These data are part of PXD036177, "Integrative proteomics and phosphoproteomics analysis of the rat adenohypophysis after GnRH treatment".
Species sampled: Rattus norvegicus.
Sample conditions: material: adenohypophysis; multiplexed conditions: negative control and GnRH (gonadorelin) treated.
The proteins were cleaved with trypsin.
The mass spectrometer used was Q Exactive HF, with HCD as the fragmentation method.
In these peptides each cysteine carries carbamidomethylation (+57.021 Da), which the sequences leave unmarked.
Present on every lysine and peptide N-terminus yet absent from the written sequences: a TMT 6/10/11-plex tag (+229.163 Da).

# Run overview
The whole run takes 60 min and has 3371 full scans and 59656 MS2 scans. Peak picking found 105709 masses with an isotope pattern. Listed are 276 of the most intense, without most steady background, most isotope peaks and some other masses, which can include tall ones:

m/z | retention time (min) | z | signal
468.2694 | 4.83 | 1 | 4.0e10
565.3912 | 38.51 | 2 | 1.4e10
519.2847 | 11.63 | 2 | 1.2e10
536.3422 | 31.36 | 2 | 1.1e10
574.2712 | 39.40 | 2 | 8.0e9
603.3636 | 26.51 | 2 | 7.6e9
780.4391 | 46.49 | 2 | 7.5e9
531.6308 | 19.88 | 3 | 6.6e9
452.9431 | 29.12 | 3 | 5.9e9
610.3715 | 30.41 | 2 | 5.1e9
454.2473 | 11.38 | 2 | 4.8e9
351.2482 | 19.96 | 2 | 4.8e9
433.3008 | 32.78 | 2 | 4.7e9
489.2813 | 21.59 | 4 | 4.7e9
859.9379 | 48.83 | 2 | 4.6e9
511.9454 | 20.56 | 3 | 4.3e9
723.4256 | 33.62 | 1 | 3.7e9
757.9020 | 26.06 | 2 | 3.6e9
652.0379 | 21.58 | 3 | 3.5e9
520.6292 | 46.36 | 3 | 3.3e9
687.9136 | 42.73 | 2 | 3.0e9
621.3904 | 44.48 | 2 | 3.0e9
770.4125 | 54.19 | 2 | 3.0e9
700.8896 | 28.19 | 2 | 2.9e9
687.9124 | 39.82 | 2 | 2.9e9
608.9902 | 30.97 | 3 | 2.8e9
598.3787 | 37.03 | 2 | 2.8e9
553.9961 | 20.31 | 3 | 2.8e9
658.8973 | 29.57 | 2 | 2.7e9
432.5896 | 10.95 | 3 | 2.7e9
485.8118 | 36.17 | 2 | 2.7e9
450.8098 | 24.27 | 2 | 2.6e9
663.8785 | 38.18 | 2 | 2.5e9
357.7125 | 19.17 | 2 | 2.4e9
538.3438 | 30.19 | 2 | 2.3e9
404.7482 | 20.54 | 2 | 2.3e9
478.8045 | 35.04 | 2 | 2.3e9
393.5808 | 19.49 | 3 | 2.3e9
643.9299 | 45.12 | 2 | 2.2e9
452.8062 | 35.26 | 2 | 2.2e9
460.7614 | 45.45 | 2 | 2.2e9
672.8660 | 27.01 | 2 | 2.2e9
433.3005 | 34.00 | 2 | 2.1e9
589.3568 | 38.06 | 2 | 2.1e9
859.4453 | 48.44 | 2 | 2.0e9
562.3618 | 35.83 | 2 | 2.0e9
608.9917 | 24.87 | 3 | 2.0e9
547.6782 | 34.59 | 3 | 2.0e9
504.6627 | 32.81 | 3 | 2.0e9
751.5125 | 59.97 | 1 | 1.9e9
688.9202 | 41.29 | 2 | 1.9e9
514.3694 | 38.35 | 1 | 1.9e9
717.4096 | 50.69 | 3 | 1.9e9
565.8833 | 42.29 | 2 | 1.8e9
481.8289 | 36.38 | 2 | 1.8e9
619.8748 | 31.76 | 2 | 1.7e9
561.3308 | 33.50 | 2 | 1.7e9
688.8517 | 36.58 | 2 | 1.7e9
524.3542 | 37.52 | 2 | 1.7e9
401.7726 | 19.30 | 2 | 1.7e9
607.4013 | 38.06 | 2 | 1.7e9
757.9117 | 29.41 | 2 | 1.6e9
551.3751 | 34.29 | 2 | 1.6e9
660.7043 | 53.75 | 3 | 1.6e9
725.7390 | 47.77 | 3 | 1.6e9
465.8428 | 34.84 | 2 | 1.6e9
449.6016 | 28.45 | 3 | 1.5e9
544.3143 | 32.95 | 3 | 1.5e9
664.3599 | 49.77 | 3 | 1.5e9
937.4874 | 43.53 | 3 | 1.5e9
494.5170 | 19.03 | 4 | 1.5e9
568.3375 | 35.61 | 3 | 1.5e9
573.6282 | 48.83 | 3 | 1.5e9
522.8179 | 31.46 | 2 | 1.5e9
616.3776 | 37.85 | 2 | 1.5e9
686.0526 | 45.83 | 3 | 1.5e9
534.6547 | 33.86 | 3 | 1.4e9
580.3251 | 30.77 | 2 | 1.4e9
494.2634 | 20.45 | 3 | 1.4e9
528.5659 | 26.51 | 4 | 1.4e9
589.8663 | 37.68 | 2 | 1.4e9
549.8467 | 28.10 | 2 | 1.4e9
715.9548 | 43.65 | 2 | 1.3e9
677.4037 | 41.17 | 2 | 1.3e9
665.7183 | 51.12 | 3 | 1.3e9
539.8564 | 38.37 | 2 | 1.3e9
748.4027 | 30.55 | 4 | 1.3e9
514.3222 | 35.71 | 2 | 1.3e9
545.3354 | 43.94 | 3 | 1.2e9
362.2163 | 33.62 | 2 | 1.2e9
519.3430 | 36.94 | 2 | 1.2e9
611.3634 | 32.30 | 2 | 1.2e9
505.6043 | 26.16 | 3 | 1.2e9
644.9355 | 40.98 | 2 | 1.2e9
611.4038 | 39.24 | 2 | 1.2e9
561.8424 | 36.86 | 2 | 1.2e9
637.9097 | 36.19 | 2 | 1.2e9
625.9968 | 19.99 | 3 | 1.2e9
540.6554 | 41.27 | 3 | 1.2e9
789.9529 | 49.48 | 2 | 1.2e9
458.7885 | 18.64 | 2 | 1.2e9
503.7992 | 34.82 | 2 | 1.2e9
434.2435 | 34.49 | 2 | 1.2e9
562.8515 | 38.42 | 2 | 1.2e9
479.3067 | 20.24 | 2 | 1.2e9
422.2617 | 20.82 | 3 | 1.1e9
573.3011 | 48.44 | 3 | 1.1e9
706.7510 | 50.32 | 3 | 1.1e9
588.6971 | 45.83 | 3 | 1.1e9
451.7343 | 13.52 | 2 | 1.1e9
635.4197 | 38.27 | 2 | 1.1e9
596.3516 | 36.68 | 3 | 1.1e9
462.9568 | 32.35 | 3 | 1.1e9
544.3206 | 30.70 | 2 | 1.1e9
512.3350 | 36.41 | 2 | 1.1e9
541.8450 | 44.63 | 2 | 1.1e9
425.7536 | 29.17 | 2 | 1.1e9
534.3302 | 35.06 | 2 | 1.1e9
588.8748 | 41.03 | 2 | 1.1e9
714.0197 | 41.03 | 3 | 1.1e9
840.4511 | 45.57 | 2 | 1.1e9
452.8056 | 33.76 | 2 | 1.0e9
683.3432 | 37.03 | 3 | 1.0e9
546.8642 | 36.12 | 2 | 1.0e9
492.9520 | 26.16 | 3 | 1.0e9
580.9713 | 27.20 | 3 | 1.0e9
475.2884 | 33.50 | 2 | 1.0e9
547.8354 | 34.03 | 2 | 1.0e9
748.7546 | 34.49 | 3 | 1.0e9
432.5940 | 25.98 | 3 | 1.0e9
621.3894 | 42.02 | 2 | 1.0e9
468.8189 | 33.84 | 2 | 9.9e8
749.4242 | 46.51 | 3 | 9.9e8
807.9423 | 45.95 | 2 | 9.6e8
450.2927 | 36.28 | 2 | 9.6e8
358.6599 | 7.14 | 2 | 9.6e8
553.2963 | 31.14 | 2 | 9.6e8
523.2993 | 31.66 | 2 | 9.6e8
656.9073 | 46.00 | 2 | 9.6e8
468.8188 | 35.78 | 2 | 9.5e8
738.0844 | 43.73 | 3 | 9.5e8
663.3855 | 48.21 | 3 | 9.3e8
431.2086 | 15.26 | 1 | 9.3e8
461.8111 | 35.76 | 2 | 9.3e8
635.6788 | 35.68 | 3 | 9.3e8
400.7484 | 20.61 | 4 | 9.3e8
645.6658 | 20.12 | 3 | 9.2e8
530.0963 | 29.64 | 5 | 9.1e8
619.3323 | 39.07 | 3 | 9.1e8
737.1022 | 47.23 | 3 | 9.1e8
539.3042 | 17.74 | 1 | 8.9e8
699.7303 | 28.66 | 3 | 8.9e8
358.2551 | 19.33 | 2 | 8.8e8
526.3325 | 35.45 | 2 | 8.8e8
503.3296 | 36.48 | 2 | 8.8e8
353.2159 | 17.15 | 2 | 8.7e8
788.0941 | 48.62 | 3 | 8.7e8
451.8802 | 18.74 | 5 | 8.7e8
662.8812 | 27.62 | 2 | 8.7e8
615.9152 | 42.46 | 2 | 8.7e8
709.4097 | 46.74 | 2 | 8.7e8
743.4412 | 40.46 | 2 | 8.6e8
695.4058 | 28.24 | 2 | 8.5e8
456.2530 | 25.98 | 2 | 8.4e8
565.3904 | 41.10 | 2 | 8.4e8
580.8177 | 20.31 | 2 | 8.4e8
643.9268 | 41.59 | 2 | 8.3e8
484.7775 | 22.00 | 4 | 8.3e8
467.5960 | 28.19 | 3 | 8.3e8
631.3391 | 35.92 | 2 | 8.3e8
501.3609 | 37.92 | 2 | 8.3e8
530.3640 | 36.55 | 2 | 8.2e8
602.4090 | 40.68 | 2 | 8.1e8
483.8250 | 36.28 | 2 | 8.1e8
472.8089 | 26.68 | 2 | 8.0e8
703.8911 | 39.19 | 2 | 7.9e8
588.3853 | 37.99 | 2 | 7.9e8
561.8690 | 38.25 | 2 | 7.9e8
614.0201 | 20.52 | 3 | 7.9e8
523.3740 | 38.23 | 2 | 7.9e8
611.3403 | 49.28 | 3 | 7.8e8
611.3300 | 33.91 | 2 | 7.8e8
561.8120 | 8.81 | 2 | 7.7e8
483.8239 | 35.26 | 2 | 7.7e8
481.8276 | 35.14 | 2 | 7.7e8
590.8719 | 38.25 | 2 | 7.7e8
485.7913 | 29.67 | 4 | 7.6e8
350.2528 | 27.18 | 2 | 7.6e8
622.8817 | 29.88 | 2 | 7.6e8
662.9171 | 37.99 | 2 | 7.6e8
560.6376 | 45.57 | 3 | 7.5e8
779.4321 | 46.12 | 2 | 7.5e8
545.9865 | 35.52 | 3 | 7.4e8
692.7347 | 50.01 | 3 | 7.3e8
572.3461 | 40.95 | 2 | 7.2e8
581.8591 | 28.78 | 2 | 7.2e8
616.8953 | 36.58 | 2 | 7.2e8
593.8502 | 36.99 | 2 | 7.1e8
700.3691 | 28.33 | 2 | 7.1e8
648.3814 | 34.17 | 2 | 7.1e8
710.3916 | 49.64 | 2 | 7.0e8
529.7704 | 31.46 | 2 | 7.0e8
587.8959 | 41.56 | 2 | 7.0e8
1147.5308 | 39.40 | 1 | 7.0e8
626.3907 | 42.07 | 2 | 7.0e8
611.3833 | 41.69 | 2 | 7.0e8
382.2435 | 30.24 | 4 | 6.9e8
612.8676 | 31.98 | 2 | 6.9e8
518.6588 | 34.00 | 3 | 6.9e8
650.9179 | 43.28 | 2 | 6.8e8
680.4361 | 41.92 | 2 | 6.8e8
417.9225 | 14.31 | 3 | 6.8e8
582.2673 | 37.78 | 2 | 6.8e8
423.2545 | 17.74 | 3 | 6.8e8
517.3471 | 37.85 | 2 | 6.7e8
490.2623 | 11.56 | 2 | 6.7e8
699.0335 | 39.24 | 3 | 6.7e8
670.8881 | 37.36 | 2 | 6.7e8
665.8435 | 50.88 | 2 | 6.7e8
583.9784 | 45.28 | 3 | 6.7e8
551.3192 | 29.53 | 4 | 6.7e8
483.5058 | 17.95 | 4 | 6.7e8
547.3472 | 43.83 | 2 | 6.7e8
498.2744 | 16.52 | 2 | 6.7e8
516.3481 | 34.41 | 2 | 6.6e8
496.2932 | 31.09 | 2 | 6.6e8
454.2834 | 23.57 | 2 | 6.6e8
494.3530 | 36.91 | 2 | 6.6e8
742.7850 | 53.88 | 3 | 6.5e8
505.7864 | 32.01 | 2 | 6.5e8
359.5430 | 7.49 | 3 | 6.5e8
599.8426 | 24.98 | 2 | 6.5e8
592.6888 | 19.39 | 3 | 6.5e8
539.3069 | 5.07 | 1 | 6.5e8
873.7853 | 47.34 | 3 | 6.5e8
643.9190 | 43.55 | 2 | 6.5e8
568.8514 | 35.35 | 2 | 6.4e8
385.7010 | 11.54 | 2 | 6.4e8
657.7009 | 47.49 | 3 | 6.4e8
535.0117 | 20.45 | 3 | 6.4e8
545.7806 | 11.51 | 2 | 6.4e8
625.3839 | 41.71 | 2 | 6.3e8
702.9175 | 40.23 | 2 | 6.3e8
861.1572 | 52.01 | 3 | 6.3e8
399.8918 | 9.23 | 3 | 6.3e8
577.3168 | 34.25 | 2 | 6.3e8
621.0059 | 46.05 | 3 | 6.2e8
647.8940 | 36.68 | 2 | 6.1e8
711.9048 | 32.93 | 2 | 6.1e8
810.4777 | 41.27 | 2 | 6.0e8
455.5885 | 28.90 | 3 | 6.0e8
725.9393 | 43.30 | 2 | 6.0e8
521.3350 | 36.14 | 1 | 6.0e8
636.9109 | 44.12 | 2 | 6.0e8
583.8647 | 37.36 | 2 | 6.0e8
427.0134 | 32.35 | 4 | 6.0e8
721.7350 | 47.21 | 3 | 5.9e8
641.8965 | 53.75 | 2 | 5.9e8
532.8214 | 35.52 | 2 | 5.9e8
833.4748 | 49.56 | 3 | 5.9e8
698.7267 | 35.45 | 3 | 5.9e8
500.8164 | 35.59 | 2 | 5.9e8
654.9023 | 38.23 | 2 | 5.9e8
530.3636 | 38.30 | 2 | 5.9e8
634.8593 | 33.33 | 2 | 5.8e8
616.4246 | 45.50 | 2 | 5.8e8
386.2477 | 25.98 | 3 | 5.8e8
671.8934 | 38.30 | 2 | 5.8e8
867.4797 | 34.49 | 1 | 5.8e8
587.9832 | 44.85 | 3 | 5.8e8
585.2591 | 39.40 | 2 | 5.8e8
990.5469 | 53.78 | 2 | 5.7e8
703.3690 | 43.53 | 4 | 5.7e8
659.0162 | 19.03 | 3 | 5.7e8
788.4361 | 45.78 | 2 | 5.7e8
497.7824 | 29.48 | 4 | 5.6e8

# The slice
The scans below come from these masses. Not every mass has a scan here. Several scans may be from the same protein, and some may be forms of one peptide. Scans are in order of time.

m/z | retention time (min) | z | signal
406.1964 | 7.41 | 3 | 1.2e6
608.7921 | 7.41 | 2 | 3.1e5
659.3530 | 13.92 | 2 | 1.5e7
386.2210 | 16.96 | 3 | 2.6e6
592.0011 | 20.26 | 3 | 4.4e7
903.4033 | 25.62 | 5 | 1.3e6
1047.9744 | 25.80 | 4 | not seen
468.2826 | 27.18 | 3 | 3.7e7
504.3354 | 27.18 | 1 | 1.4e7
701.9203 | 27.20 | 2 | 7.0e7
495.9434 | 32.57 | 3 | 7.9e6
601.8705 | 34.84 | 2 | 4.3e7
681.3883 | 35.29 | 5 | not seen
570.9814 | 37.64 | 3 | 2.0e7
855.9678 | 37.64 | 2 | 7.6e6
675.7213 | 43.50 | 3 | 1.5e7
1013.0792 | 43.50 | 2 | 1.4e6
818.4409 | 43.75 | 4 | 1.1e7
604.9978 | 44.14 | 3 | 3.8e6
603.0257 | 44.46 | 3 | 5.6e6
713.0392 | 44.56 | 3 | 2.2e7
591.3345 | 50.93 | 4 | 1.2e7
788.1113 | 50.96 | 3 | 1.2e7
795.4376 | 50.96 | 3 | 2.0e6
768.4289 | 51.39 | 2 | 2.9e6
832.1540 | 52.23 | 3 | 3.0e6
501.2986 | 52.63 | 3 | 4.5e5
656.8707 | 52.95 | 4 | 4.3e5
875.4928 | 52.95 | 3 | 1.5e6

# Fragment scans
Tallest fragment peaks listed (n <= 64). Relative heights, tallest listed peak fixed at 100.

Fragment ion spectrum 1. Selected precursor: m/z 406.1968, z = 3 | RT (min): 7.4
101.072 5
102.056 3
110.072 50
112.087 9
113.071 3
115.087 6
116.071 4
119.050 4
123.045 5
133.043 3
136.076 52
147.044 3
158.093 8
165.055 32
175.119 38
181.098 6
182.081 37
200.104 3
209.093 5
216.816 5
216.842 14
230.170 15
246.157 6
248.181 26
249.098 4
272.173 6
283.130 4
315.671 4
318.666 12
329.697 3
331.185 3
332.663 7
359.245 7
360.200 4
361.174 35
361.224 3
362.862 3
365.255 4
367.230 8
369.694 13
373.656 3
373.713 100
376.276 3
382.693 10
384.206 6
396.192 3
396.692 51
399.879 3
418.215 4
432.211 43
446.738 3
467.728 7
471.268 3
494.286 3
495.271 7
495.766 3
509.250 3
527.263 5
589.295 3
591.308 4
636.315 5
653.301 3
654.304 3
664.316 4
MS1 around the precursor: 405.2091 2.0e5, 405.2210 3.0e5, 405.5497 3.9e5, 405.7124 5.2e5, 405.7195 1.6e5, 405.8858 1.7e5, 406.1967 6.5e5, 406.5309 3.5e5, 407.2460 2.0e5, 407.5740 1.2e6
Putative IDs:
- HCHGAAATY (almost certain)
Protein: COMM domain-containing protein 3 (Commd3, Q6P9U3)
Peak labels: 110.072 [imm. H] | 133.043 [imm. C(cam)] | 136.076 [imm. Y] | 182.081 [y1] | 200.104 [internal GAA] | 230.170 [cleaved tag] | 283.130 [y2] | 332.663 [b3^2] | 361.174 [b4^2] | 367.230 [b1] | 396.692 [b5^2] | 432.211 [b6^2] | 467.728 [b7^2] | 509.250 [b2-H2O] | 527.263 [b2] | 664.316 [b3]

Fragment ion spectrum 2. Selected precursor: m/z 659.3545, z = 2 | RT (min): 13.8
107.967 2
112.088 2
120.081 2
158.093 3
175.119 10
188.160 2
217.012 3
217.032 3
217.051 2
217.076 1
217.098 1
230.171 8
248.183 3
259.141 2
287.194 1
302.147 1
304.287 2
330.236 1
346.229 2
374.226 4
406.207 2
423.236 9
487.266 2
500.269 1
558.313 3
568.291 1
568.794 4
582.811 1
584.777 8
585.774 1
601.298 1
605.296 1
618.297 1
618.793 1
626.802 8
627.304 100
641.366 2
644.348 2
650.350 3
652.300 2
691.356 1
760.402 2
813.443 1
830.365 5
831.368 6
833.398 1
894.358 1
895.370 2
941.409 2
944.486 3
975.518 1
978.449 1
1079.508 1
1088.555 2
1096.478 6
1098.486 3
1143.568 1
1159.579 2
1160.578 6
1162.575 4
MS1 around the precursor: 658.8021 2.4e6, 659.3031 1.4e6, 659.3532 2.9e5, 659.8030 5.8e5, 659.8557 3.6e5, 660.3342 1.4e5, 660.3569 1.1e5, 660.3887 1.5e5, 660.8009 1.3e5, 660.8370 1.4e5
Putative IDs:
- GSPSPASVSSGR (more likely than not)
Protein: Serine/threonine-protein kinase A-Raf (Araf, P14056), if the peptide is right
Peak labels: 112.088 [imm. R-NH3] | 158.093 [y1-NH3] | 175.119 [y1] | 230.171 [cleaved tag] | 287.194 [b1] | 302.147 [y3-NH3] | 346.229 [a2] | 374.226 [b2] | 406.207 [y4] | 487.266 [y5-H2O] | 558.313 [b4] | 650.350 [parent-H2O^2] | 760.402 [y8] | 813.443 [b7] | 944.486 [y10]

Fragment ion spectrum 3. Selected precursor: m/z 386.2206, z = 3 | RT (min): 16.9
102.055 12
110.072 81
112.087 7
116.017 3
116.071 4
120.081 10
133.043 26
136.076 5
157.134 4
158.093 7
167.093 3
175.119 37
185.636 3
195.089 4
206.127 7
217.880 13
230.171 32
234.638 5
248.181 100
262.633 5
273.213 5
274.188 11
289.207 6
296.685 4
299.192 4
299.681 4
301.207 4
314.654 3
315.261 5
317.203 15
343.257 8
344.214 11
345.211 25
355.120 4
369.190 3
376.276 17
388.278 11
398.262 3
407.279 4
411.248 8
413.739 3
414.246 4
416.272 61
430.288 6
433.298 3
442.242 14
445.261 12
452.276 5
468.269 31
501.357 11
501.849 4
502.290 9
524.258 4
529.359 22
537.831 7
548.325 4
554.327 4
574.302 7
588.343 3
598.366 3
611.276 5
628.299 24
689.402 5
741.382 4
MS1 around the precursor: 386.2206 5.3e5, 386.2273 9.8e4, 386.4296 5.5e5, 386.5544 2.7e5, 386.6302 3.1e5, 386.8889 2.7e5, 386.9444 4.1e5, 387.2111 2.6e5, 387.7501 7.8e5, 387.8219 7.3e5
Putative IDs:
- SVLCGHVR (almost certain)
Protein: WD repeat-containing protein 81 (Wdr81, D4A929)
Peak labels: 110.072 [imm. H] | 112.087 [imm. R-NH3] | 133.043 [imm. C(cam)] | 158.093 [y1-NH3] | 167.093 [internal GH-CO] | 175.119 [y1] | 195.089 [internal GH] | 206.127 [y3^2] | 230.171 [cleaved tag] | 234.638 [y4^2] | 274.188 [y2] | 289.207 [a1] | 314.654 [y5^2] | 317.203 [b1] | 355.120 [internal CGH] | 388.278 [a2] | 398.262 [b2-H2O] | 411.248 [y3] | 416.272 [b2] | 442.242 [b6^2] | 468.269 [y4] | 501.357 [a3] | 529.359 [b3] | 611.276 [y5-NH3] | 628.299 [y5] | 741.382 [y6]

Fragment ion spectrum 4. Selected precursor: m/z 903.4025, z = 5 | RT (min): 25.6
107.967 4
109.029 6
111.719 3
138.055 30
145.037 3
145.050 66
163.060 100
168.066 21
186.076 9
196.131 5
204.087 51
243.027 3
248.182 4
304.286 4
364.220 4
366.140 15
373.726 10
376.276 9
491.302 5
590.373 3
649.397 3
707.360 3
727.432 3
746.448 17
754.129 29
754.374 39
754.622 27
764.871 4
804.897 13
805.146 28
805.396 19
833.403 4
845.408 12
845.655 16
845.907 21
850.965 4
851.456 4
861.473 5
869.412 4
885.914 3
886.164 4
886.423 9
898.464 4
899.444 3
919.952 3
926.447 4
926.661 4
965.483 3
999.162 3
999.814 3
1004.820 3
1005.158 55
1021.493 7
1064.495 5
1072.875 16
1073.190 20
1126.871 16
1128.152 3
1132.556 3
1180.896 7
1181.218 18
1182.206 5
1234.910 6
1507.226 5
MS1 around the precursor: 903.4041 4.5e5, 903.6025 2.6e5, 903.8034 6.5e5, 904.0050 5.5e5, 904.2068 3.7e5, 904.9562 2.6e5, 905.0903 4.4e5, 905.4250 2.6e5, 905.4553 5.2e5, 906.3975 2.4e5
Putative IDs:
- IN[Glycan:HexNAc2Hex8]STEAQTAHDEYWHAHVDK (highly likely)
Protein: 2-oxoglutarate and iron-dependent oxygenase domain-containing protein 3 (Ogfod3, Q5M843)
Peak labels: 138.055 [HexNAc fragment oxonium] | 168.066 [HexNAc-2H2O oxonium] | 186.076 [HexNAc-H2O oxonium] | 204.087 [HexNAc oxonium] | 364.220 [y4^2] | 366.140 [HexHexNAc oxonium] | 376.276 [y1] | 491.302 [y2] | 590.373 [y3] | 707.360 [y9^2] | 727.432 [y4] | 754.129 [Y1^4] | 754.374 [Y1^4+i] | 754.622 [Y1^4+2i] | 764.871 [y10^2] | 804.897 [Y2^4] | 805.146 [Y2^4+i] | 805.396 [Y2^4+2i] | 833.403 [y11^2] | 845.408 [b13^2] | 845.907 [b13^2+i] | 885.914 [Y4^4] | 886.164 [Y4^4+i] | 886.423 [Y4^4+2i] | 1005.158 [Y1^3] | 1126.871 [Y3^3] | 1180.896 [Y4^3] | 1234.910 [Y5^3] | 1507.226 [Y1^2]

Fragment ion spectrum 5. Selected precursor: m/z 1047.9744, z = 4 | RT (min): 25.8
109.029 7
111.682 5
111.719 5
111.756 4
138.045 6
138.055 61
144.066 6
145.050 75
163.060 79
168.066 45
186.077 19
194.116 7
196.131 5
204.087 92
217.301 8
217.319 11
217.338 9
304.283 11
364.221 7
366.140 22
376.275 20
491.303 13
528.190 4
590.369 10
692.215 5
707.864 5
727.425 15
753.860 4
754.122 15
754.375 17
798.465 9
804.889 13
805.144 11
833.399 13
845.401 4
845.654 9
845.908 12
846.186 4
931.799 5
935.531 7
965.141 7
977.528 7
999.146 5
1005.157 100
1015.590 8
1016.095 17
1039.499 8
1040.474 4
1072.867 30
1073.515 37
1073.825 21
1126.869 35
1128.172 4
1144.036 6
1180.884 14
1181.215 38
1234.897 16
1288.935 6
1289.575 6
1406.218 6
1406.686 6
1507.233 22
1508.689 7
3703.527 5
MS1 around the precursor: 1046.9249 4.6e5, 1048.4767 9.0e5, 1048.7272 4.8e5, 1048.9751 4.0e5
Putative IDs:
- IN[Glycan:HexNAc2Hex6]STEAQTAHDEYWHAHVDK (highly likely)
Protein: 2-oxoglutarate and iron-dependent oxygenase domain-containing protein 3 (Ogfod3, Q5M843)
Peak labels: 138.055 [HexNAc fragment oxonium] | 144.066 [HexNAc fragment oxonium] | 168.066 [HexNAc-2H2O oxonium] | 186.077 [HexNAc-H2O oxonium] | 204.087 [HexNAc oxonium] | 364.221 [y4^2] | 366.140 [HexHexNAc oxonium] | 376.275 [y1] | 491.303 [y2] | 528.190 [Hex2HexNAc oxonium] | 590.369 [y3] | 727.425 [y4] | 754.122 [Y1^4] | 754.375 [Y1^4+i] | 798.465 [y5] | 804.889 [Y2^4] | 805.144 [Y2^4+i] | 833.399 [y11^2] | 845.401 [b13^2] | 935.531 [y6] | 1005.157 [Y1^3] | 1072.867 [Y2^3] | 1126.869 [Y3^3] | 1180.884 [Y4^3] | 1181.215 [Y4^3+i] | 1234.897 [Y5^3] | 1507.233 [Y1^2]

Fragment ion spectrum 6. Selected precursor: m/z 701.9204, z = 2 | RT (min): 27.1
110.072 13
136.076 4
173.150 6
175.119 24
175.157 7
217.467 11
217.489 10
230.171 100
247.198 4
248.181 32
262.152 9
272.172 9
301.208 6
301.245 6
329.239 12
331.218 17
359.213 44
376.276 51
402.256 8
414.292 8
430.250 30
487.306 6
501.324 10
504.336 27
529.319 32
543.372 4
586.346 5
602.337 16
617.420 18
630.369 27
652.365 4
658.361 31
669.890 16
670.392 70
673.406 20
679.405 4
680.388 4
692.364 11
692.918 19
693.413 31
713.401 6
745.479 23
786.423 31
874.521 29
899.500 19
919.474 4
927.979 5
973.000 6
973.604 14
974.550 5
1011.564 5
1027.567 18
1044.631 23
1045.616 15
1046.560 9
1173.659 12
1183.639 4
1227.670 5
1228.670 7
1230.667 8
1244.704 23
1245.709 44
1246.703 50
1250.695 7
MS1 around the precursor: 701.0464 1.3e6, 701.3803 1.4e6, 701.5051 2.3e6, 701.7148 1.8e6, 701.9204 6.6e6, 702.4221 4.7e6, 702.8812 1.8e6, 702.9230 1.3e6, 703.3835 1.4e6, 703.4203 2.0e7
Putative IDs:
- EAVEQLQK (almost certain)
Protein: Apolipoprotein A-IV (Apoa4, P02651)
Peak labels: 230.171 [cleaved tag] | 331.218 [a1] | 359.213 [b1] | 376.276 [y1] | 402.256 [a2] | 430.250 [b2] | 487.306 [y6^2] | 501.324 [a3] | 504.336 [y2] | 529.319 [b3] | 617.420 [y3] | 630.369 [a4] | 658.361 [b4] | 692.918 [parent-H2O^2] | 693.413 [parent-NH3^2] | 745.479 [y4] | 786.423 [b5] | 874.521 [y5] | 899.500 [b6] | 973.604 [y6] | 1027.567 [b7] | 1044.631 [y7]

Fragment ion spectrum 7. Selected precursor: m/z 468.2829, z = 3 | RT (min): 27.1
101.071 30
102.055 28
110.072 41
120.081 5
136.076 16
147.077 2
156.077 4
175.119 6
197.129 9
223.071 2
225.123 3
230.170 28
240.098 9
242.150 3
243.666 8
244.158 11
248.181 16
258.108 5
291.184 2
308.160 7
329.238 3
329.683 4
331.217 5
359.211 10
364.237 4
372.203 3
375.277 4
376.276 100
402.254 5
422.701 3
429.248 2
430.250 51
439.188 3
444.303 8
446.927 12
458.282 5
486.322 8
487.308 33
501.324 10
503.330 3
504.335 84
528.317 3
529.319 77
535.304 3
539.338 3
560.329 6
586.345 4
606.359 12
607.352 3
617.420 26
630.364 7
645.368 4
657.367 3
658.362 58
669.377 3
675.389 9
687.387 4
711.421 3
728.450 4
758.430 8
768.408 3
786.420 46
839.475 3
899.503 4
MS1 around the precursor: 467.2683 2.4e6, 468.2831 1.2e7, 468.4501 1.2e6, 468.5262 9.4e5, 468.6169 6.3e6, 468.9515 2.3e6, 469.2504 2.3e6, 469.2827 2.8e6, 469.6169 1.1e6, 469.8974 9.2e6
The same neutral mass as scan 6, in a different charge state and at about the same time. Shared peaks include that scan's b2, b3, b4, b5, b6, y1, y2 and y3.
Putative IDs:
- EAVEQLQK (almost certain)
Protein: Apolipoprotein A-IV (Apoa4, P02651)
Peak labels: 101.071 [imm. Q] | 102.055 [imm. E] | 230.170 [cleaved tag] | 240.098 [internal EQ-H2O] | 242.150 [internal QL] | 244.158 [y2-NH3^2] | 258.108 [internal EQ] | 331.217 [a1] | 359.211 [b1] | 376.276 [y1] | 402.254 [a2] | 429.248 [y5-NH3^2] | 430.250 [b2] | 486.322 [y2-H2O] | 487.308 [y2-NH3] | 501.324 [a3] | 504.335 [y2] | 529.319 [b3] | 617.420 [y3] | 630.364 [a4] | 658.362 [b4] | 728.450 [y4-NH3] | 758.430 [a5] | 768.408 [b5-H2O] | 786.420 [b5] | 899.503 [b6]

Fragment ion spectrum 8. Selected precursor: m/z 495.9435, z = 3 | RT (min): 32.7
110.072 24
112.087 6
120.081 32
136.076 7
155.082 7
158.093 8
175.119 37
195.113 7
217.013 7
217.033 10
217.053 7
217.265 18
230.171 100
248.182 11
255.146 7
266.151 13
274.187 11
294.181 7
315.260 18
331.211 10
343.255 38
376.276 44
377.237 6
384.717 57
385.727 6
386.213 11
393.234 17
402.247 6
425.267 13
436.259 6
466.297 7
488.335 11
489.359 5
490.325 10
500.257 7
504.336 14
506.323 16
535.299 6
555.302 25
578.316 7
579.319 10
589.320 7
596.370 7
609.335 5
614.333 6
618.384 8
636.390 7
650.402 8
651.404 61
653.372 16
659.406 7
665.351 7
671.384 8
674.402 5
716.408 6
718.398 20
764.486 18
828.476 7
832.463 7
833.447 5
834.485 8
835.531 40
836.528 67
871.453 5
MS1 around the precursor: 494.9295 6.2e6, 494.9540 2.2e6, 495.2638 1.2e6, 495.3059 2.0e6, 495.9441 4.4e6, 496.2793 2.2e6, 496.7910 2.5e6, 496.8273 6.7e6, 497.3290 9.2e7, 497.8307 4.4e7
Putative IDs:
- YIPN[Deamidated]GRPWPR (almost certain)
Protein: RNA-binding motif, single-stranded-interacting protein 1 (Rbms1, Q5PQP1)
Peak labels: 112.087 [imm. R-NH3] | 136.076 [imm. Y] | 158.093 [y1-NH3] | 175.119 [y1] | 230.171 [cleaved tag] | 255.146 [y2-NH3] | 384.717 [y6^2] | 393.234 [b1] | 506.323 [b2] | 555.302 [y4] | 718.398 [b4]

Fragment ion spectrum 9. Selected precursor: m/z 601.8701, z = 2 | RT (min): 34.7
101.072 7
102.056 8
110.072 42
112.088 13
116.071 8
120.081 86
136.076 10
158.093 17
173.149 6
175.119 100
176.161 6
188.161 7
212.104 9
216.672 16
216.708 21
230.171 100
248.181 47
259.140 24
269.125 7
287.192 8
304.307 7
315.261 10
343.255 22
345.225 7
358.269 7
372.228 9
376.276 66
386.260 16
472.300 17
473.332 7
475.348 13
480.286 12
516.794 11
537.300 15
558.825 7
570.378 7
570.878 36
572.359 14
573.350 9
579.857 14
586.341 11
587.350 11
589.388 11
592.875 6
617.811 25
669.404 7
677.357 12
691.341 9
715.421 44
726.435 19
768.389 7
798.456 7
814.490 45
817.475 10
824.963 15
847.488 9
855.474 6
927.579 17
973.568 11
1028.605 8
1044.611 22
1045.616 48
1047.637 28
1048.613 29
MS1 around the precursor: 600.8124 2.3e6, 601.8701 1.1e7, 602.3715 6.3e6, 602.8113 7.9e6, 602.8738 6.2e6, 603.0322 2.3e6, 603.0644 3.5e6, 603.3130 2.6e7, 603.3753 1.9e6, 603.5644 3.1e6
Putative IDs:
- GVTDIVITR (almost certain)
Protein: 2-oxoglutarate and iron-dependent oxygenase domain-containing protein 3 (Ogfod3, Q5M843)
Peak labels: 112.088 [imm. R-NH3] | 158.093 [y1-NH3] | 175.119 [y1] | 230.171 [cleaved tag] | 259.140 [y2-NH3] | 287.192 [b1] | 358.269 [a2] | 372.228 [y3-NH3] | 386.260 [b2] | 592.875 [parent-H2O^2] | 715.421 [b5] | 814.490 [b6] | 817.475 [y7] | 927.579 [b7] | 1028.605 [b8]

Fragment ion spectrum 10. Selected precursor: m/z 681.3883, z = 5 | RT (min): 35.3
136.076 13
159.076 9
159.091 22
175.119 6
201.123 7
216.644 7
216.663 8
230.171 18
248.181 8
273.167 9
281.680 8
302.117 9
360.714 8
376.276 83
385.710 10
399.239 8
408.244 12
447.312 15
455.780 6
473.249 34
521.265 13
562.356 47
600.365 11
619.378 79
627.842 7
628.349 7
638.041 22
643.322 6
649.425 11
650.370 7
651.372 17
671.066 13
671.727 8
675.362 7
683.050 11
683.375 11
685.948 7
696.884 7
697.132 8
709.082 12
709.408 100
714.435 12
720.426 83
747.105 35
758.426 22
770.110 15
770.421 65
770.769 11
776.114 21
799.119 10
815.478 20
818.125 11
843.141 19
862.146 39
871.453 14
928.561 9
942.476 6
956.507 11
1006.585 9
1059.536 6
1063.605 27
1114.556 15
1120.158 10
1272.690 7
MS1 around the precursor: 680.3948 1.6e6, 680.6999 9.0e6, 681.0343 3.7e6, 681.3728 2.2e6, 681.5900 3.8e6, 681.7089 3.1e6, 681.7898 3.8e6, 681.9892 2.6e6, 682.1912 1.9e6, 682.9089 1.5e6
Putative IDs:
- KTPVKEPNSENVDISSGGGVTGWK (almost certain)
Protein: Ras-related protein Rab-10 (Rab10, P35281)
Peak labels: 159.076 [internal TG] | 159.091 [imm. W] | 201.123 [internal IS] | 230.171 [cleaved tag] | 273.167 [y2-NH3^2] | 281.680 [y2^2] | 360.714 [y4^2] | 376.276 [y1] | 562.356 [y2] | 619.378 [y3] | 638.041 [b11^3] | 671.066 [b12^3] | 685.948 [b6^2] | 709.408 [b13^3] | 720.426 [y4] | 747.105 [b14^3] | 776.114 [b15^3] | 843.141 [b18^3] | 862.146 [b19^3] | 1063.605 [b13^2] | 1120.158 [b14^2]

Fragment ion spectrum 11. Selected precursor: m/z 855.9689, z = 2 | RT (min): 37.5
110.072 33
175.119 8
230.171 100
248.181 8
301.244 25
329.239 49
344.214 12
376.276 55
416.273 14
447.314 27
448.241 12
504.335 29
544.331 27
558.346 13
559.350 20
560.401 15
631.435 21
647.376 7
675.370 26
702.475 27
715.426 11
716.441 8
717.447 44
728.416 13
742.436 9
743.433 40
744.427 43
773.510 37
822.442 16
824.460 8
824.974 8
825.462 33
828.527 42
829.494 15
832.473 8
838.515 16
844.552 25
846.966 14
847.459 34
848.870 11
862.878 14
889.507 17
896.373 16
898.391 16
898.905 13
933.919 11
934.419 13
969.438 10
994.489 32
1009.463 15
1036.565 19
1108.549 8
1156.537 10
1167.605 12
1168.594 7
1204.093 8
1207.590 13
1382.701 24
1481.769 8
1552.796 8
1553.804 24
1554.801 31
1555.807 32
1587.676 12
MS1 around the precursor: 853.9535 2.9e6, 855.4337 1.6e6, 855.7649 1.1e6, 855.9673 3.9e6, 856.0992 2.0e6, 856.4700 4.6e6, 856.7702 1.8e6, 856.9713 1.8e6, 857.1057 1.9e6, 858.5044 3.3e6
Putative IDs:
- VSQMFGDNVQK (almost certain)
Protein: Apolipoprotein A-IV (Apoa4, P02651)
Peak labels: 230.171 [cleaved tag] | 301.244 [a1] | 329.239 [b1] | 376.276 [y1] | 416.273 [b2] | 504.335 [y2] | 544.331 [b3] | 647.376 [a4] | 675.370 [b4] | 717.447 [y4] | 822.442 [b5] | 832.473 [y5] | 846.966 [parent-H2O^2] | 847.459 [parent-NH3^2] | 994.489 [b7] | 1036.565 [y7] | 1167.605 [y8] | 1207.590 [b9] | 1382.701 [y10]

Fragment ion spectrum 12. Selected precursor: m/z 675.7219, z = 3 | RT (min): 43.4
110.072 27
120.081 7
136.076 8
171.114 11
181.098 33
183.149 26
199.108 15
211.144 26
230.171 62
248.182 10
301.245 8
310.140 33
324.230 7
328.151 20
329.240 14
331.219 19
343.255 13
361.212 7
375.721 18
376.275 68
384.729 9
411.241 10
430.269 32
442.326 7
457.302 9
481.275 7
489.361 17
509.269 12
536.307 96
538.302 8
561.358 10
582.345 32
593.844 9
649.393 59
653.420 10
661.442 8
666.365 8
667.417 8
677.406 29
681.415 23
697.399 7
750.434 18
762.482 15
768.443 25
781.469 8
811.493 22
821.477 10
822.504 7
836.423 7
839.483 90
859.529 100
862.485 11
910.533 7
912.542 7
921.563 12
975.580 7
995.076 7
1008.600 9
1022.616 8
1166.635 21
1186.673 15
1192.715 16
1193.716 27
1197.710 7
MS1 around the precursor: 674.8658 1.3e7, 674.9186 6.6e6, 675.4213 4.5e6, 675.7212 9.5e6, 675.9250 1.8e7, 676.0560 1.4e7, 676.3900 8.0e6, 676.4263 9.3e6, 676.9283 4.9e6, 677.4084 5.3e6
Putative IDs:
- TPPGVSAPTEPLLCK (almost certain)
Protein: RNA-binding motif, single-stranded-interacting protein 1 (Rbms1, Q5PQP1)
Peak labels: 171.114 [internal PT-CO] | 181.098 [internal PT-H2O] | 183.149 [internal PL-CO] | 199.108 [internal PT] | 211.144 [internal PL] | 230.171 [cleaved tag] | 310.140 [internal PTE-H2O] | 324.230 [internal PLL] | 328.151 [internal PTE] | 331.219 [b1] | 376.275 [y1] | 430.269 [y5^2] | 509.269 [internal PPGVSA] | 536.307 [y2] | 582.345 [b4] | 593.844 [y8^2] | 649.393 [y3] | 653.420 [a5] | 681.415 [b5] | 750.434 [b6-H2O] | 762.482 [y4] | 768.443 [b6] | 811.493 [a7] | 821.477 [b7-H2O] | 839.483 [b7] | 859.529 [y5] | 1166.635 [b10] | 1186.673 [y8]

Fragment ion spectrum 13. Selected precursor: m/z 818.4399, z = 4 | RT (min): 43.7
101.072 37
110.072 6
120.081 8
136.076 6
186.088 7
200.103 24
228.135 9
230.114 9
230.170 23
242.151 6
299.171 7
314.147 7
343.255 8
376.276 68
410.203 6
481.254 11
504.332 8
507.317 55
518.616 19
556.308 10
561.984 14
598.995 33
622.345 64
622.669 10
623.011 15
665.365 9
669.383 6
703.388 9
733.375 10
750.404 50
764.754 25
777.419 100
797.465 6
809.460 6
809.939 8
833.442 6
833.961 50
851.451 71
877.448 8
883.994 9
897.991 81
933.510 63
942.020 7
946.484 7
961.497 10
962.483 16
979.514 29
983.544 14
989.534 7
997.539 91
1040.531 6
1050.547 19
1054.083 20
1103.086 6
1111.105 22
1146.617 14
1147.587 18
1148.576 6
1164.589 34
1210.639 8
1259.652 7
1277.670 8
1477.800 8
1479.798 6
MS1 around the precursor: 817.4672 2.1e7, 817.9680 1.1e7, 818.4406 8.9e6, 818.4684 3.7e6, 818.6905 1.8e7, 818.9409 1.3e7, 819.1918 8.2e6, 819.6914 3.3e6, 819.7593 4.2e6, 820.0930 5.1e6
Putative IDs:
- LQEHLRPYATDLQAQINAQTQDMK (almost certain)
Protein: Apolipoprotein A-IV (Apoa4, P02651)
Peak labels: 101.072 [imm. Q] | 110.072 [imm. H] | 136.076 [imm. Y] | 186.088 [internal NA] | 200.103 [internal QA] | 228.135 [internal IN] | 230.114 [internal QT] | 230.170 [cleaved tag] | 242.151 [internal LQ] | 299.171 [internal INA] | 314.147 [internal NAQ] | 343.255 [b1] | 376.276 [y1] | 481.254 [y6-H2O^2] | 507.317 [y2] | 518.616 [b11^3] | 556.308 [b12^3] | 598.995 [b13^3] | 622.345 [y3] | 622.669 [b14^3] | 665.365 [b15^3] | 669.383 [b9^2] | 733.375 [y4-NH3] | 750.404 [y4] | 764.754 [b18^3] | 777.419 [b11^2] | 833.442 [y5-H2O] | 833.961 [b12^2] | 851.451 [y5] | 897.991 [b13^2] | 933.510 [b14^2] | 961.497 [y6-H2O] | 962.483 [y6-NH3] | 979.514 [y6] | 997.539 [b15^2] | 1050.547 [y7] | 1054.083 [b16^2] | 1111.105 [b17^2] | 1146.617 [b18^2] | 1164.589 [y8] | 1210.639 [b19^2] | 1259.652 [y9-H2O] | 1277.670 [y9]

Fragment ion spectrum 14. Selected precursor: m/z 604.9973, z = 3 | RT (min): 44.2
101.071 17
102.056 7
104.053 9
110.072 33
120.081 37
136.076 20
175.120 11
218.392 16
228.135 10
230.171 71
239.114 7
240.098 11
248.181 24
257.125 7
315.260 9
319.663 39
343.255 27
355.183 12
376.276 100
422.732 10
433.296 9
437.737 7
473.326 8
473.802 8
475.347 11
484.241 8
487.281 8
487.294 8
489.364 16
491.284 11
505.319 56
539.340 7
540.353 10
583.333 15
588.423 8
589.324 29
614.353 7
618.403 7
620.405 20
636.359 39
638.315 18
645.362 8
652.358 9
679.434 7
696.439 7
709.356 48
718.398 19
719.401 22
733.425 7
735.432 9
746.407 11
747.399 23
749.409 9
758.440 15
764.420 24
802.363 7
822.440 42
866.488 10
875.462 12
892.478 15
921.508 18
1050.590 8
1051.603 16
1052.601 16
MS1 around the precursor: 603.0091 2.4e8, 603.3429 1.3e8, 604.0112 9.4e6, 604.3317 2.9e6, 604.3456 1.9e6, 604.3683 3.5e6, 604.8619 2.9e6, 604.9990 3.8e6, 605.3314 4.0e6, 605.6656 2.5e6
Putative IDs:
- FNM[Oxidation]ALVQQMEK (almost certain)
Protein: Apolipoprotein A-IV (Apoa4, P02651)
Peak labels: 101.071 [imm. Q] | 102.056 [imm. E] | 104.053 [imm. M] | 120.081 [imm. F] | 228.135 [internal VQ] | 230.171 [cleaved tag] | 257.125 [internal QQ] | 376.276 [y1] | 437.737 [y5-H2O^2] | 491.284 [b2] | 505.319 [y2] | 636.359 [y3] | 638.315 [b3] | 645.362 [b4-CH4SO] | 709.356 [b4] | 746.407 [y4-H2O] | 747.399 [y4-NH3] | 758.440 [b5-CH4SO] | 764.420 [y4] | 822.440 [b5] | 892.478 [y5] | 921.508 [b6]

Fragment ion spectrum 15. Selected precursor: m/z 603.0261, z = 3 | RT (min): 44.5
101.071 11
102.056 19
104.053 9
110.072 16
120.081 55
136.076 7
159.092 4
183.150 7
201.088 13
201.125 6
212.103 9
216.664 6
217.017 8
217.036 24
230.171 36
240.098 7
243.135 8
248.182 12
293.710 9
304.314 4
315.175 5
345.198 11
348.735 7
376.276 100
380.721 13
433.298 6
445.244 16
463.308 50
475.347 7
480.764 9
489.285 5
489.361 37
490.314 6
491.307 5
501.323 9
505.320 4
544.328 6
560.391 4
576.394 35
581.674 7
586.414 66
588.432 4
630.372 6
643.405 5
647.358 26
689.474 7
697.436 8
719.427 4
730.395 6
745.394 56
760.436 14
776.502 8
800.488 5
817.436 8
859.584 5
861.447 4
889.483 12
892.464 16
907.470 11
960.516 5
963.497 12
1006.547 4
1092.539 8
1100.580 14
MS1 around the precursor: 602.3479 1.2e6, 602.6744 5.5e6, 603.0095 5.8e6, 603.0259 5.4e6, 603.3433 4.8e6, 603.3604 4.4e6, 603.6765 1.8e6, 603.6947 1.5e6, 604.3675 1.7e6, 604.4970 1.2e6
Putative IDs:
- TTSQLEAASLLSK (almost certain)
Protein: Paladin (Pald1, D3ZCT5)
Peak labels: 101.071 [imm. Q] | 102.056 [imm. E] | 230.171 [cleaved tag] | 376.276 [y1] | 463.308 [y2] | 491.307 [a3] | 576.394 [y3] | 647.358 [b4] | 689.474 [y4] | 760.436 [b5] | 776.502 [y5] | 889.483 [b6] | 960.516 [b7] | 1100.580 [b9-H2O]

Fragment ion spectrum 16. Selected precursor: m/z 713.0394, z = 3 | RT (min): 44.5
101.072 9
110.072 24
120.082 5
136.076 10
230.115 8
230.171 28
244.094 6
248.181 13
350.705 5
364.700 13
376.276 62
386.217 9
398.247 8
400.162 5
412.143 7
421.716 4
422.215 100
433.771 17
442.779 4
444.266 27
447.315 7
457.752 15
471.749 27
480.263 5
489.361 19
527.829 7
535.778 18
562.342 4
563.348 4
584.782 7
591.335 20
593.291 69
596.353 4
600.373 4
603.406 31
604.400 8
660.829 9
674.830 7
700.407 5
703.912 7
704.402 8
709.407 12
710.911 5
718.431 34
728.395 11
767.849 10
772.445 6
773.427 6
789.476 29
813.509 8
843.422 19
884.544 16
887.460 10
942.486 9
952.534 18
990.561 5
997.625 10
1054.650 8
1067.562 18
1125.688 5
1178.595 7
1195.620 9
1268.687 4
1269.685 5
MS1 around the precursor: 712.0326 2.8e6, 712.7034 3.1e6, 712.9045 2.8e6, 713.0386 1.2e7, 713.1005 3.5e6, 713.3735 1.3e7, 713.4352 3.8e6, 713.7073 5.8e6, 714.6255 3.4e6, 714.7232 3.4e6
Putative IDs:
- VDFHDVQDYADNIK (almost certain)
Protein: RAB24, member RAS oncogene family (Rab24, A0A096MKB0)
Peak labels: 101.072 [imm. Q] | 110.072 [imm. H] | 120.082 [imm. F] | 136.076 [imm. Y] | 230.171 [cleaved tag] | 244.094 [internal QD] | 364.700 [b4^2] | 376.276 [y1] | 400.162 [internal DFH] | 422.215 [b5^2] | 444.266 [b2] | 471.749 [b6^2] | 489.361 [y2] | 535.778 [b7^2] | 584.782 [b8-NH3^2] | 591.335 [b3] | 593.291 [b8^2] | 603.406 [y3] | 674.830 [b9^2] | 718.431 [y4] | 728.395 [b4] | 767.849 [b11^2] | 772.445 [y5-NH3] | 789.476 [y5] | 843.422 [b5] | 942.486 [b6] | 952.534 [y6] | 1067.562 [y7] | 1178.595 [y8-NH3] | 1195.620 [y8]

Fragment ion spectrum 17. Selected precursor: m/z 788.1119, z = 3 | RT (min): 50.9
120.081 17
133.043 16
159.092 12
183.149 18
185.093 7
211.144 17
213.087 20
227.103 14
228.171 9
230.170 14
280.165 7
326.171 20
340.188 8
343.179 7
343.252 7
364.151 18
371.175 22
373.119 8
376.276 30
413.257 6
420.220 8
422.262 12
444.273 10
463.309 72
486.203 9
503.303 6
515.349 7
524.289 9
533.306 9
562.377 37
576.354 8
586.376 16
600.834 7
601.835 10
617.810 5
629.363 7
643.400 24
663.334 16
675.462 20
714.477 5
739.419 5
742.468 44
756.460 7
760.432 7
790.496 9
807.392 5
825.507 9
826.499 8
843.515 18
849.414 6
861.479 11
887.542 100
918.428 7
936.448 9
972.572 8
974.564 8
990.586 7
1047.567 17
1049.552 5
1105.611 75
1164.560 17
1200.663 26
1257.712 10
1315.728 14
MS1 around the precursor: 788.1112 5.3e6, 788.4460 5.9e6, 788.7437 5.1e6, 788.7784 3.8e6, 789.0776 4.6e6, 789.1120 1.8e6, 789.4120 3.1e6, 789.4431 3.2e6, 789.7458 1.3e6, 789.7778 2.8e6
Putative IDs:
- ITAAGVTFDPLCPDLVSK (almost certain)
Protein: Protein-glucosylgalactosylhydroxylysine glucosidase (Pgghg, A6HXL9)
Peak labels: 120.081 [imm. F] | 133.043 [imm. C(cam)] | 183.149 [internal PL-CO] | 185.093 [internal DP-CO] | 211.144 [internal PL] | 213.087 [internal DP] | 230.170 [cleaved tag] | 326.171 [internal DPL] | 343.252 [b1] | 364.151 [internal TFD] | 371.175 [internal PLC] | 373.119 [internal CPD] | 376.276 [y1] | 444.273 [y6^2] | 463.309 [y2] | 486.203 [internal DPLC] | 524.289 [y7^2] | 562.377 [y3] | 586.376 [b4] | 629.363 [y9^2] | 643.400 [b5] | 675.462 [y4] | 714.477 [a6] | 742.468 [b6] | 790.496 [y5] | 825.507 [b7-H2O] | 843.515 [b7] | 887.542 [y6] | 972.572 [b8-H2O] | 990.586 [b8] | 1047.567 [y7] | 1105.611 [b9] | 1257.712 [y9]

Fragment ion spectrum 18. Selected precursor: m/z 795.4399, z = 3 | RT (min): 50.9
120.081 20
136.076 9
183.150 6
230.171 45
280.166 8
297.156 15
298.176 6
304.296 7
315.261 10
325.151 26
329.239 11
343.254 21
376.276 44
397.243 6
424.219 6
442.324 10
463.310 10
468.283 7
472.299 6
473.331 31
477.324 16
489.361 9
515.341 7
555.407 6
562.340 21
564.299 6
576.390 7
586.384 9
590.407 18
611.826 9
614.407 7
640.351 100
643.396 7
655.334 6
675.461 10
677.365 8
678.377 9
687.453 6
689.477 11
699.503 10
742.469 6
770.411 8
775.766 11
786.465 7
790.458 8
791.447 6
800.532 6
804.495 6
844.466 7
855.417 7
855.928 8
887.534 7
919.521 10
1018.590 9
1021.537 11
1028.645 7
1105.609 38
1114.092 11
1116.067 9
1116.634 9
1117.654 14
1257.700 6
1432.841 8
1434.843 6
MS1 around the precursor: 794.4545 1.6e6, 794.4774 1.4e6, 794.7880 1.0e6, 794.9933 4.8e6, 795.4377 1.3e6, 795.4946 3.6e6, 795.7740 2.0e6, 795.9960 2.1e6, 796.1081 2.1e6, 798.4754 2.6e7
Against scan 17, the neutral mass is about 21.98 Da heavier. Shared peaks include scan 17's b1, b4, b5, b6, b9, y1, y2 and y4. Moved by the same mass, divided by the ion's charge: scan 17's y9^2 to 640.351.
Putative IDs:
- ITAAGVTFDPLCPDLVSK with a sodium ion in place of a proton (+21.982 Da) (unlocalised) (highly likely)
Protein: Protein-glucosylgalactosylhydroxylysine glucosidase (Pgghg, A6HXL9)
Peak labels: 120.081 [imm. F] | 230.171 [cleaved tag] | 315.261 [a1] | 343.254 [b1] | 376.276 [y1] | 463.310 [y2] | 515.341 [b3] | 586.384 [b4] | 640.351 [y9^2] | 643.396 [b5] | 675.461 [y4] | 742.469 [b6] | 1021.537 [y17^2] | 1105.609 [b9]

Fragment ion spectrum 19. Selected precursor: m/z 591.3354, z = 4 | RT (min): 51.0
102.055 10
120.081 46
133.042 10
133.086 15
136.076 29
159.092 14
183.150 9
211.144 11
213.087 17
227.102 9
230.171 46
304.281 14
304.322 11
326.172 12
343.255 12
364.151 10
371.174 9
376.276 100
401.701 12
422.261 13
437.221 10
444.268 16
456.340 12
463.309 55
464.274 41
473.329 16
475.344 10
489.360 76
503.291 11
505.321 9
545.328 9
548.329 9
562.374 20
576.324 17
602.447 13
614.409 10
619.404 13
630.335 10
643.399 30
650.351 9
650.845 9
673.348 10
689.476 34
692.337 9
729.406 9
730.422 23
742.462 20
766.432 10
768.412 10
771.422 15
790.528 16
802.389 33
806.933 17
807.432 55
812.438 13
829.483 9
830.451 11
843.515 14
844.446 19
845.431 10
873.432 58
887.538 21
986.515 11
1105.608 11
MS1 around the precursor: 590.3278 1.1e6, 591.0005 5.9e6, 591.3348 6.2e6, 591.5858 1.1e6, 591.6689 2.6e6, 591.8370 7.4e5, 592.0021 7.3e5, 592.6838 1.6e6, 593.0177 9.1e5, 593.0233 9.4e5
The same neutral mass as scan 17, at another charge and at about the same time. Shared peaks include that scan's b6, b7, b9, y1, y2, y3, y6 and y6^2.
Putative IDs:
- ITAAGVTFDPLCPDLVSK (almost certain)
Protein: Protein-glucosylgalactosylhydroxylysine glucosidase (Pgghg, A6HXL9)
Peak labels: 120.081 [imm. F] | 133.042 [imm. C(cam)] | 230.171 [cleaved tag] | 326.172 [internal DPL] | 343.255 [b1] | 364.151 [internal TFD] | 371.174 [internal PLC] | 376.276 [y1] | 444.268 [y6^2] | 463.309 [y2] | 562.374 [y3] | 643.399 [b5] | 742.462 [b6] | 843.515 [b7] | 887.538 [y6] | 1105.608 [b9]
Apparently also in the isolation window: GVDEVTIVNILTNR/3 at m/z 591.34, with 503.291 [y4] | 730.422 [y6] | 829.483 [y7] | 830.451 [b6]

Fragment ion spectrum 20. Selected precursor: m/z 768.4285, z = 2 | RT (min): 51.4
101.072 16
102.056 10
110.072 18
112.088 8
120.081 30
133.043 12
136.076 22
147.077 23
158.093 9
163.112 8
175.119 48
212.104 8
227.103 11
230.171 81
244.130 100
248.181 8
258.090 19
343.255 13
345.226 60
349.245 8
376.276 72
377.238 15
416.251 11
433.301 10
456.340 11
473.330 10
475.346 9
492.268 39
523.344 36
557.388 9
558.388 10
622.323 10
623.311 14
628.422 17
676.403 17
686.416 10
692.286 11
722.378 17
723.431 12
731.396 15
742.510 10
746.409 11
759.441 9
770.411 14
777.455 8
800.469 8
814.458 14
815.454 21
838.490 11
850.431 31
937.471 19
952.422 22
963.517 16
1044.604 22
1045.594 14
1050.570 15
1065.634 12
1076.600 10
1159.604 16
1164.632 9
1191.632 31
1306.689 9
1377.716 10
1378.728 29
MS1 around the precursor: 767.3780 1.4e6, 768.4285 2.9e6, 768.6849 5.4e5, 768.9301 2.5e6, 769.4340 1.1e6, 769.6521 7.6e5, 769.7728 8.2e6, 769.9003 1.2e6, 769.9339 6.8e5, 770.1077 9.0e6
Putative IDs:
- FDMVQLIDVAR (almost certain)
Protein: Serine/threonine-protein kinase A-Raf (Araf, P14056)
Peak labels: 101.072 [imm. Q] | 112.088 [imm. R-NH3] | 120.081 [imm. F] | 158.093 [y1-NH3] | 175.119 [y1] | 230.171 [cleaved tag] | 345.226 [y3] | 349.245 [a1] | 377.238 [b1] | 492.268 [b2] | 623.311 [b3] | 686.416 [y6] | 722.378 [b4] | 850.431 [b5] | 963.517 [b6] | 1044.604 [y9] | 1076.600 [b7] | 1159.604 [y10] | 1191.632 [b8]

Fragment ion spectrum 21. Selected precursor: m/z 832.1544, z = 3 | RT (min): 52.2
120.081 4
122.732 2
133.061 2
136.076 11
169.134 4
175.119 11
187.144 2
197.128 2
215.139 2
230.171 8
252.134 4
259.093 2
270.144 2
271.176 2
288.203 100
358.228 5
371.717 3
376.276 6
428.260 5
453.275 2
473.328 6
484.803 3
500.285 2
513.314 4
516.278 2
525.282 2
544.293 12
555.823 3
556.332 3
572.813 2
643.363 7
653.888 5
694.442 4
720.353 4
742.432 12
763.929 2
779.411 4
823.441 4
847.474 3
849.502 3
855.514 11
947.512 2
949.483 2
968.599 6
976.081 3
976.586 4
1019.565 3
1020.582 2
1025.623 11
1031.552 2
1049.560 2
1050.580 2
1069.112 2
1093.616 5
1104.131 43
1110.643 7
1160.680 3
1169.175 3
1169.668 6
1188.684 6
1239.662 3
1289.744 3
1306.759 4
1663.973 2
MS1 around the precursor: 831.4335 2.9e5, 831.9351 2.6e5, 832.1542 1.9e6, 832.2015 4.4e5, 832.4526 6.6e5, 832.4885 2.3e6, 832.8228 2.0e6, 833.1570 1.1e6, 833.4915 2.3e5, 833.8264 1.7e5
Putative IDs:
- QADVVLLGYPVPFPLRPDIR (almost certain)
Protein: Protein-glucosylgalactosylhydroxylysine glucosidase (Pgghg, A6HXL9)
Peak labels: 120.081 [imm. F] | 136.076 [imm. Y] | 169.134 [internal PV-CO] | 175.119 [y1] | 197.128 [internal PV] | 230.171 [cleaved tag] | 271.176 [y2-NH3] | 288.203 [y2] | 358.228 [b1] | 500.285 [y4] | 544.293 [b3] | 555.823 [y9^2] | 643.363 [b4] | 653.888 [y11^2] | 742.432 [b5] | 763.929 [y13^2] | 849.502 [y7-NH3] | 855.514 [b6] | 968.599 [b7] | 976.081 [y17^2] | 976.586 [y17^2+i] | 1025.623 [b8] | 1069.112 [y19^2] | 1093.616 [y9-NH3] | 1104.131 [b18^2] | 1110.643 [y9] | 1188.684 [b9] | 1289.744 [y11-NH3] | 1306.759 [y11]

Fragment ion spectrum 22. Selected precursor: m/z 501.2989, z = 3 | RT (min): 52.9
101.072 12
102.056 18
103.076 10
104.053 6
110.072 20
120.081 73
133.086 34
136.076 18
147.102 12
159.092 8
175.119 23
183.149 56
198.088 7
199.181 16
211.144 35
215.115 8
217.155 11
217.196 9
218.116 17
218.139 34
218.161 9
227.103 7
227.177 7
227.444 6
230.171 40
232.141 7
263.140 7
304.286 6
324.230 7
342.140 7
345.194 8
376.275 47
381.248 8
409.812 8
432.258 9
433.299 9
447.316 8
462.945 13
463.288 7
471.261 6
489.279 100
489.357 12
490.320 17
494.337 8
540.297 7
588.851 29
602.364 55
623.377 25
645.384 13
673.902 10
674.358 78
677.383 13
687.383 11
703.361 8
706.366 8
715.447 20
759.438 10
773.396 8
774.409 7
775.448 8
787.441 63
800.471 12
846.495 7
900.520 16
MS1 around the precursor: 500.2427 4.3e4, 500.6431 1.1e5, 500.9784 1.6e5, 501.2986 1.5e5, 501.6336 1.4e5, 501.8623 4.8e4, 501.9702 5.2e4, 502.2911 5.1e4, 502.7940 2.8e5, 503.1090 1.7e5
Putative IDs:
- N[Deamidated]SLEILLGSIGR (almost certain)
Protein: COMM domain-containing protein 3 (Commd3, Q6P9U3)
Peak labels: 102.056 [imm. E] | 175.119 [y1] | 215.115 [y2-NH3] | 230.171 [cleaved tag] | 232.141 [y2] | 345.194 [b1] | 432.258 [y4] | 489.279 [y5] | 602.364 [y6] | 674.358 [b4] | 715.447 [y7] | 787.441 [b5] | 900.520 [b6]

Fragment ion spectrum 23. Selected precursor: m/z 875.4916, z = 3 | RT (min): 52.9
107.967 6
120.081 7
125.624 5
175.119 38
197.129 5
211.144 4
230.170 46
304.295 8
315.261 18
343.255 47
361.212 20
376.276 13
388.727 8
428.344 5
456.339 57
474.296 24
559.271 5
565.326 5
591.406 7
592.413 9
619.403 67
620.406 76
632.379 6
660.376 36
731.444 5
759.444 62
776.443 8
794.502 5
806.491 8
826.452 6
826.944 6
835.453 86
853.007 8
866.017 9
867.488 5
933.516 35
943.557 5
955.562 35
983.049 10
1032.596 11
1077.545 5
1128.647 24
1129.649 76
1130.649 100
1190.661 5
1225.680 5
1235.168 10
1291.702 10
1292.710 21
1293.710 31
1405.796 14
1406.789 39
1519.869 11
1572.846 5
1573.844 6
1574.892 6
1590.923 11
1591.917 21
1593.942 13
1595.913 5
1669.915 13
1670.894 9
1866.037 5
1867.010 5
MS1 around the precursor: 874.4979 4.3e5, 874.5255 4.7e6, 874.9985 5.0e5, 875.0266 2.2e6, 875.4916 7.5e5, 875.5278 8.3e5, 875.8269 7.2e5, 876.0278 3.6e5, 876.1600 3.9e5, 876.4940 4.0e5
Putative IDs:
- MLWVPVPPALTLGEDEKDR (almost certain)
Protein: Protein-glucosylgalactosylhydroxylysine glucosidase (Pgghg, A6HXL9)
Peak labels: 175.119 [y1] | 230.170 [cleaved tag] | 361.212 [b1] | 388.727 [y4^2] | 474.296 [b2] | 632.379 [a3] | 660.376 [b3] | 731.444 [a4] | 759.444 [b4] | 776.443 [y4] | 826.452 [y13-H2O^2] | 826.944 [y13-NH3^2] | 835.453 [y13^2] | 933.516 [y15^2] | 955.562 [b6] | 983.049 [y16^2] | 1077.545 [y7] | 1225.680 [b18^2] | 1572.846 [y12] | 1573.844 [y12+i] | 1669.915 [y13] | 1866.037 [y15]

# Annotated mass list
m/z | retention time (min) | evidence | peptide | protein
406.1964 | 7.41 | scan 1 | HCHGAAATY | Commd3
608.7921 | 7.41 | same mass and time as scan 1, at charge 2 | HCHGAAATY | Commd3
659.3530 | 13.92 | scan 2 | GSPSPASVSSGR (uncertain) | Araf, if the peptide is right
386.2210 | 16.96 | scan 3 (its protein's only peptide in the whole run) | SVLCGHVR | Wdr81 (rests on one peptide)
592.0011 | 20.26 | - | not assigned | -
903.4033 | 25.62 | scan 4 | IN[Glycan:HexNAc2Hex8]STEAQTAHDEYWHAHVDK | Ogfod3
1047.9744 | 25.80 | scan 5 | IN[Glycan:HexNAc2Hex6]STEAQTAHDEYWHAHVDK | Ogfod3
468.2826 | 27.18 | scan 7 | EAVEQLQK | Apoa4
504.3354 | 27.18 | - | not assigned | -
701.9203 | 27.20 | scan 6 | EAVEQLQK | Apoa4
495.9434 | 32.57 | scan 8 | YIPN[Deamidated]GRPWPR | Rbms1
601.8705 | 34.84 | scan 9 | GVTDIVITR | Ogfod3
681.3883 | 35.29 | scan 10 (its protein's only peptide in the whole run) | KTPVKEPNSENVDISSGGGVTGWK | Rab10 (rests on one peptide)
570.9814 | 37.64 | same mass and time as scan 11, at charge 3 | VSQMFGDNVQK | Apoa4
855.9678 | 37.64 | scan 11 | VSQMFGDNVQK | Apoa4
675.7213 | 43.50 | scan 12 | TPPGVSAPTEPLLCK | Rbms1
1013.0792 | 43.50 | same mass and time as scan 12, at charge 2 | TPPGVSAPTEPLLCK | Rbms1
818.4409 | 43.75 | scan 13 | LQEHLRPYATDLQAQINAQTQDMK | Apoa4
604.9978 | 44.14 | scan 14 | FNM[Oxidation]ALVQQMEK | Apoa4
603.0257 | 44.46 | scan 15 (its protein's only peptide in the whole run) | TTSQLEAASLLSK | Pald1 (rests on one peptide)
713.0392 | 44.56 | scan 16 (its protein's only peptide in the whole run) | VDFHDVQDYADNIK | Rab24 (rests on one peptide)
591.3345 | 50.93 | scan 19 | ITAAGVTFDPLCPDLVSK | Pgghg
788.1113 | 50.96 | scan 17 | ITAAGVTFDPLCPDLVSK | Pgghg
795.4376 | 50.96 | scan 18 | ITAAGVTFDPLCPDLVSK plus a sodium ion in place of a proton (+21.982 Da), site not determined | Pgghg
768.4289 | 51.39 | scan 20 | FDMVQLIDVAR | Araf
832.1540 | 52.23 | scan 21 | QADVVLLGYPVPFPLRPDIR | Pgghg
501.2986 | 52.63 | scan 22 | N[Deamidated]SLEILLGSIGR | Commd3
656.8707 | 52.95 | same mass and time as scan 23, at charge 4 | MLWVPVPPALTLGEDEKDR | Pgghg
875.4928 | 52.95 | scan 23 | MLWVPVPPALTLGEDEKDR | Pgghg

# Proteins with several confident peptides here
- Scans 1 and 22: 2 peptides of COMM domain-containing protein 3 (Commd3, Q6P9U3). These scans cover residues 61-69 and 109-120 of its 195 residues.
- Scans 4, 5 and 9: 2 peptides of 2-oxoglutarate and iron-dependent oxygenase domain-containing protein 3 (Ogfod3, Q5M843). These scans cover residues 107-115 and 210-229 of its 315 residues.
- Scans 6, 7, 11, 13 and 14: 4 peptides of Apolipoprotein A-IV (Apoa4, P02651). These scans cover residues 44-51, 120-154 and 314-324 of its 391 residues.
- Scans 8 and 12: 2 peptides of RNA-binding motif, single-stranded-interacting protein 1 (Rbms1, Q5PQP1). These scans cover residues 208-222 and 237-246 of its 403 residues.
- Scans 17, 18, 19, 21 and 23: 3 peptides of Protein-glucosylgalactosylhydroxylysine glucosidase (Pgghg, A6HXL9). These scans cover residues 177-195, 498-517 and 603-620 of its 697 residues.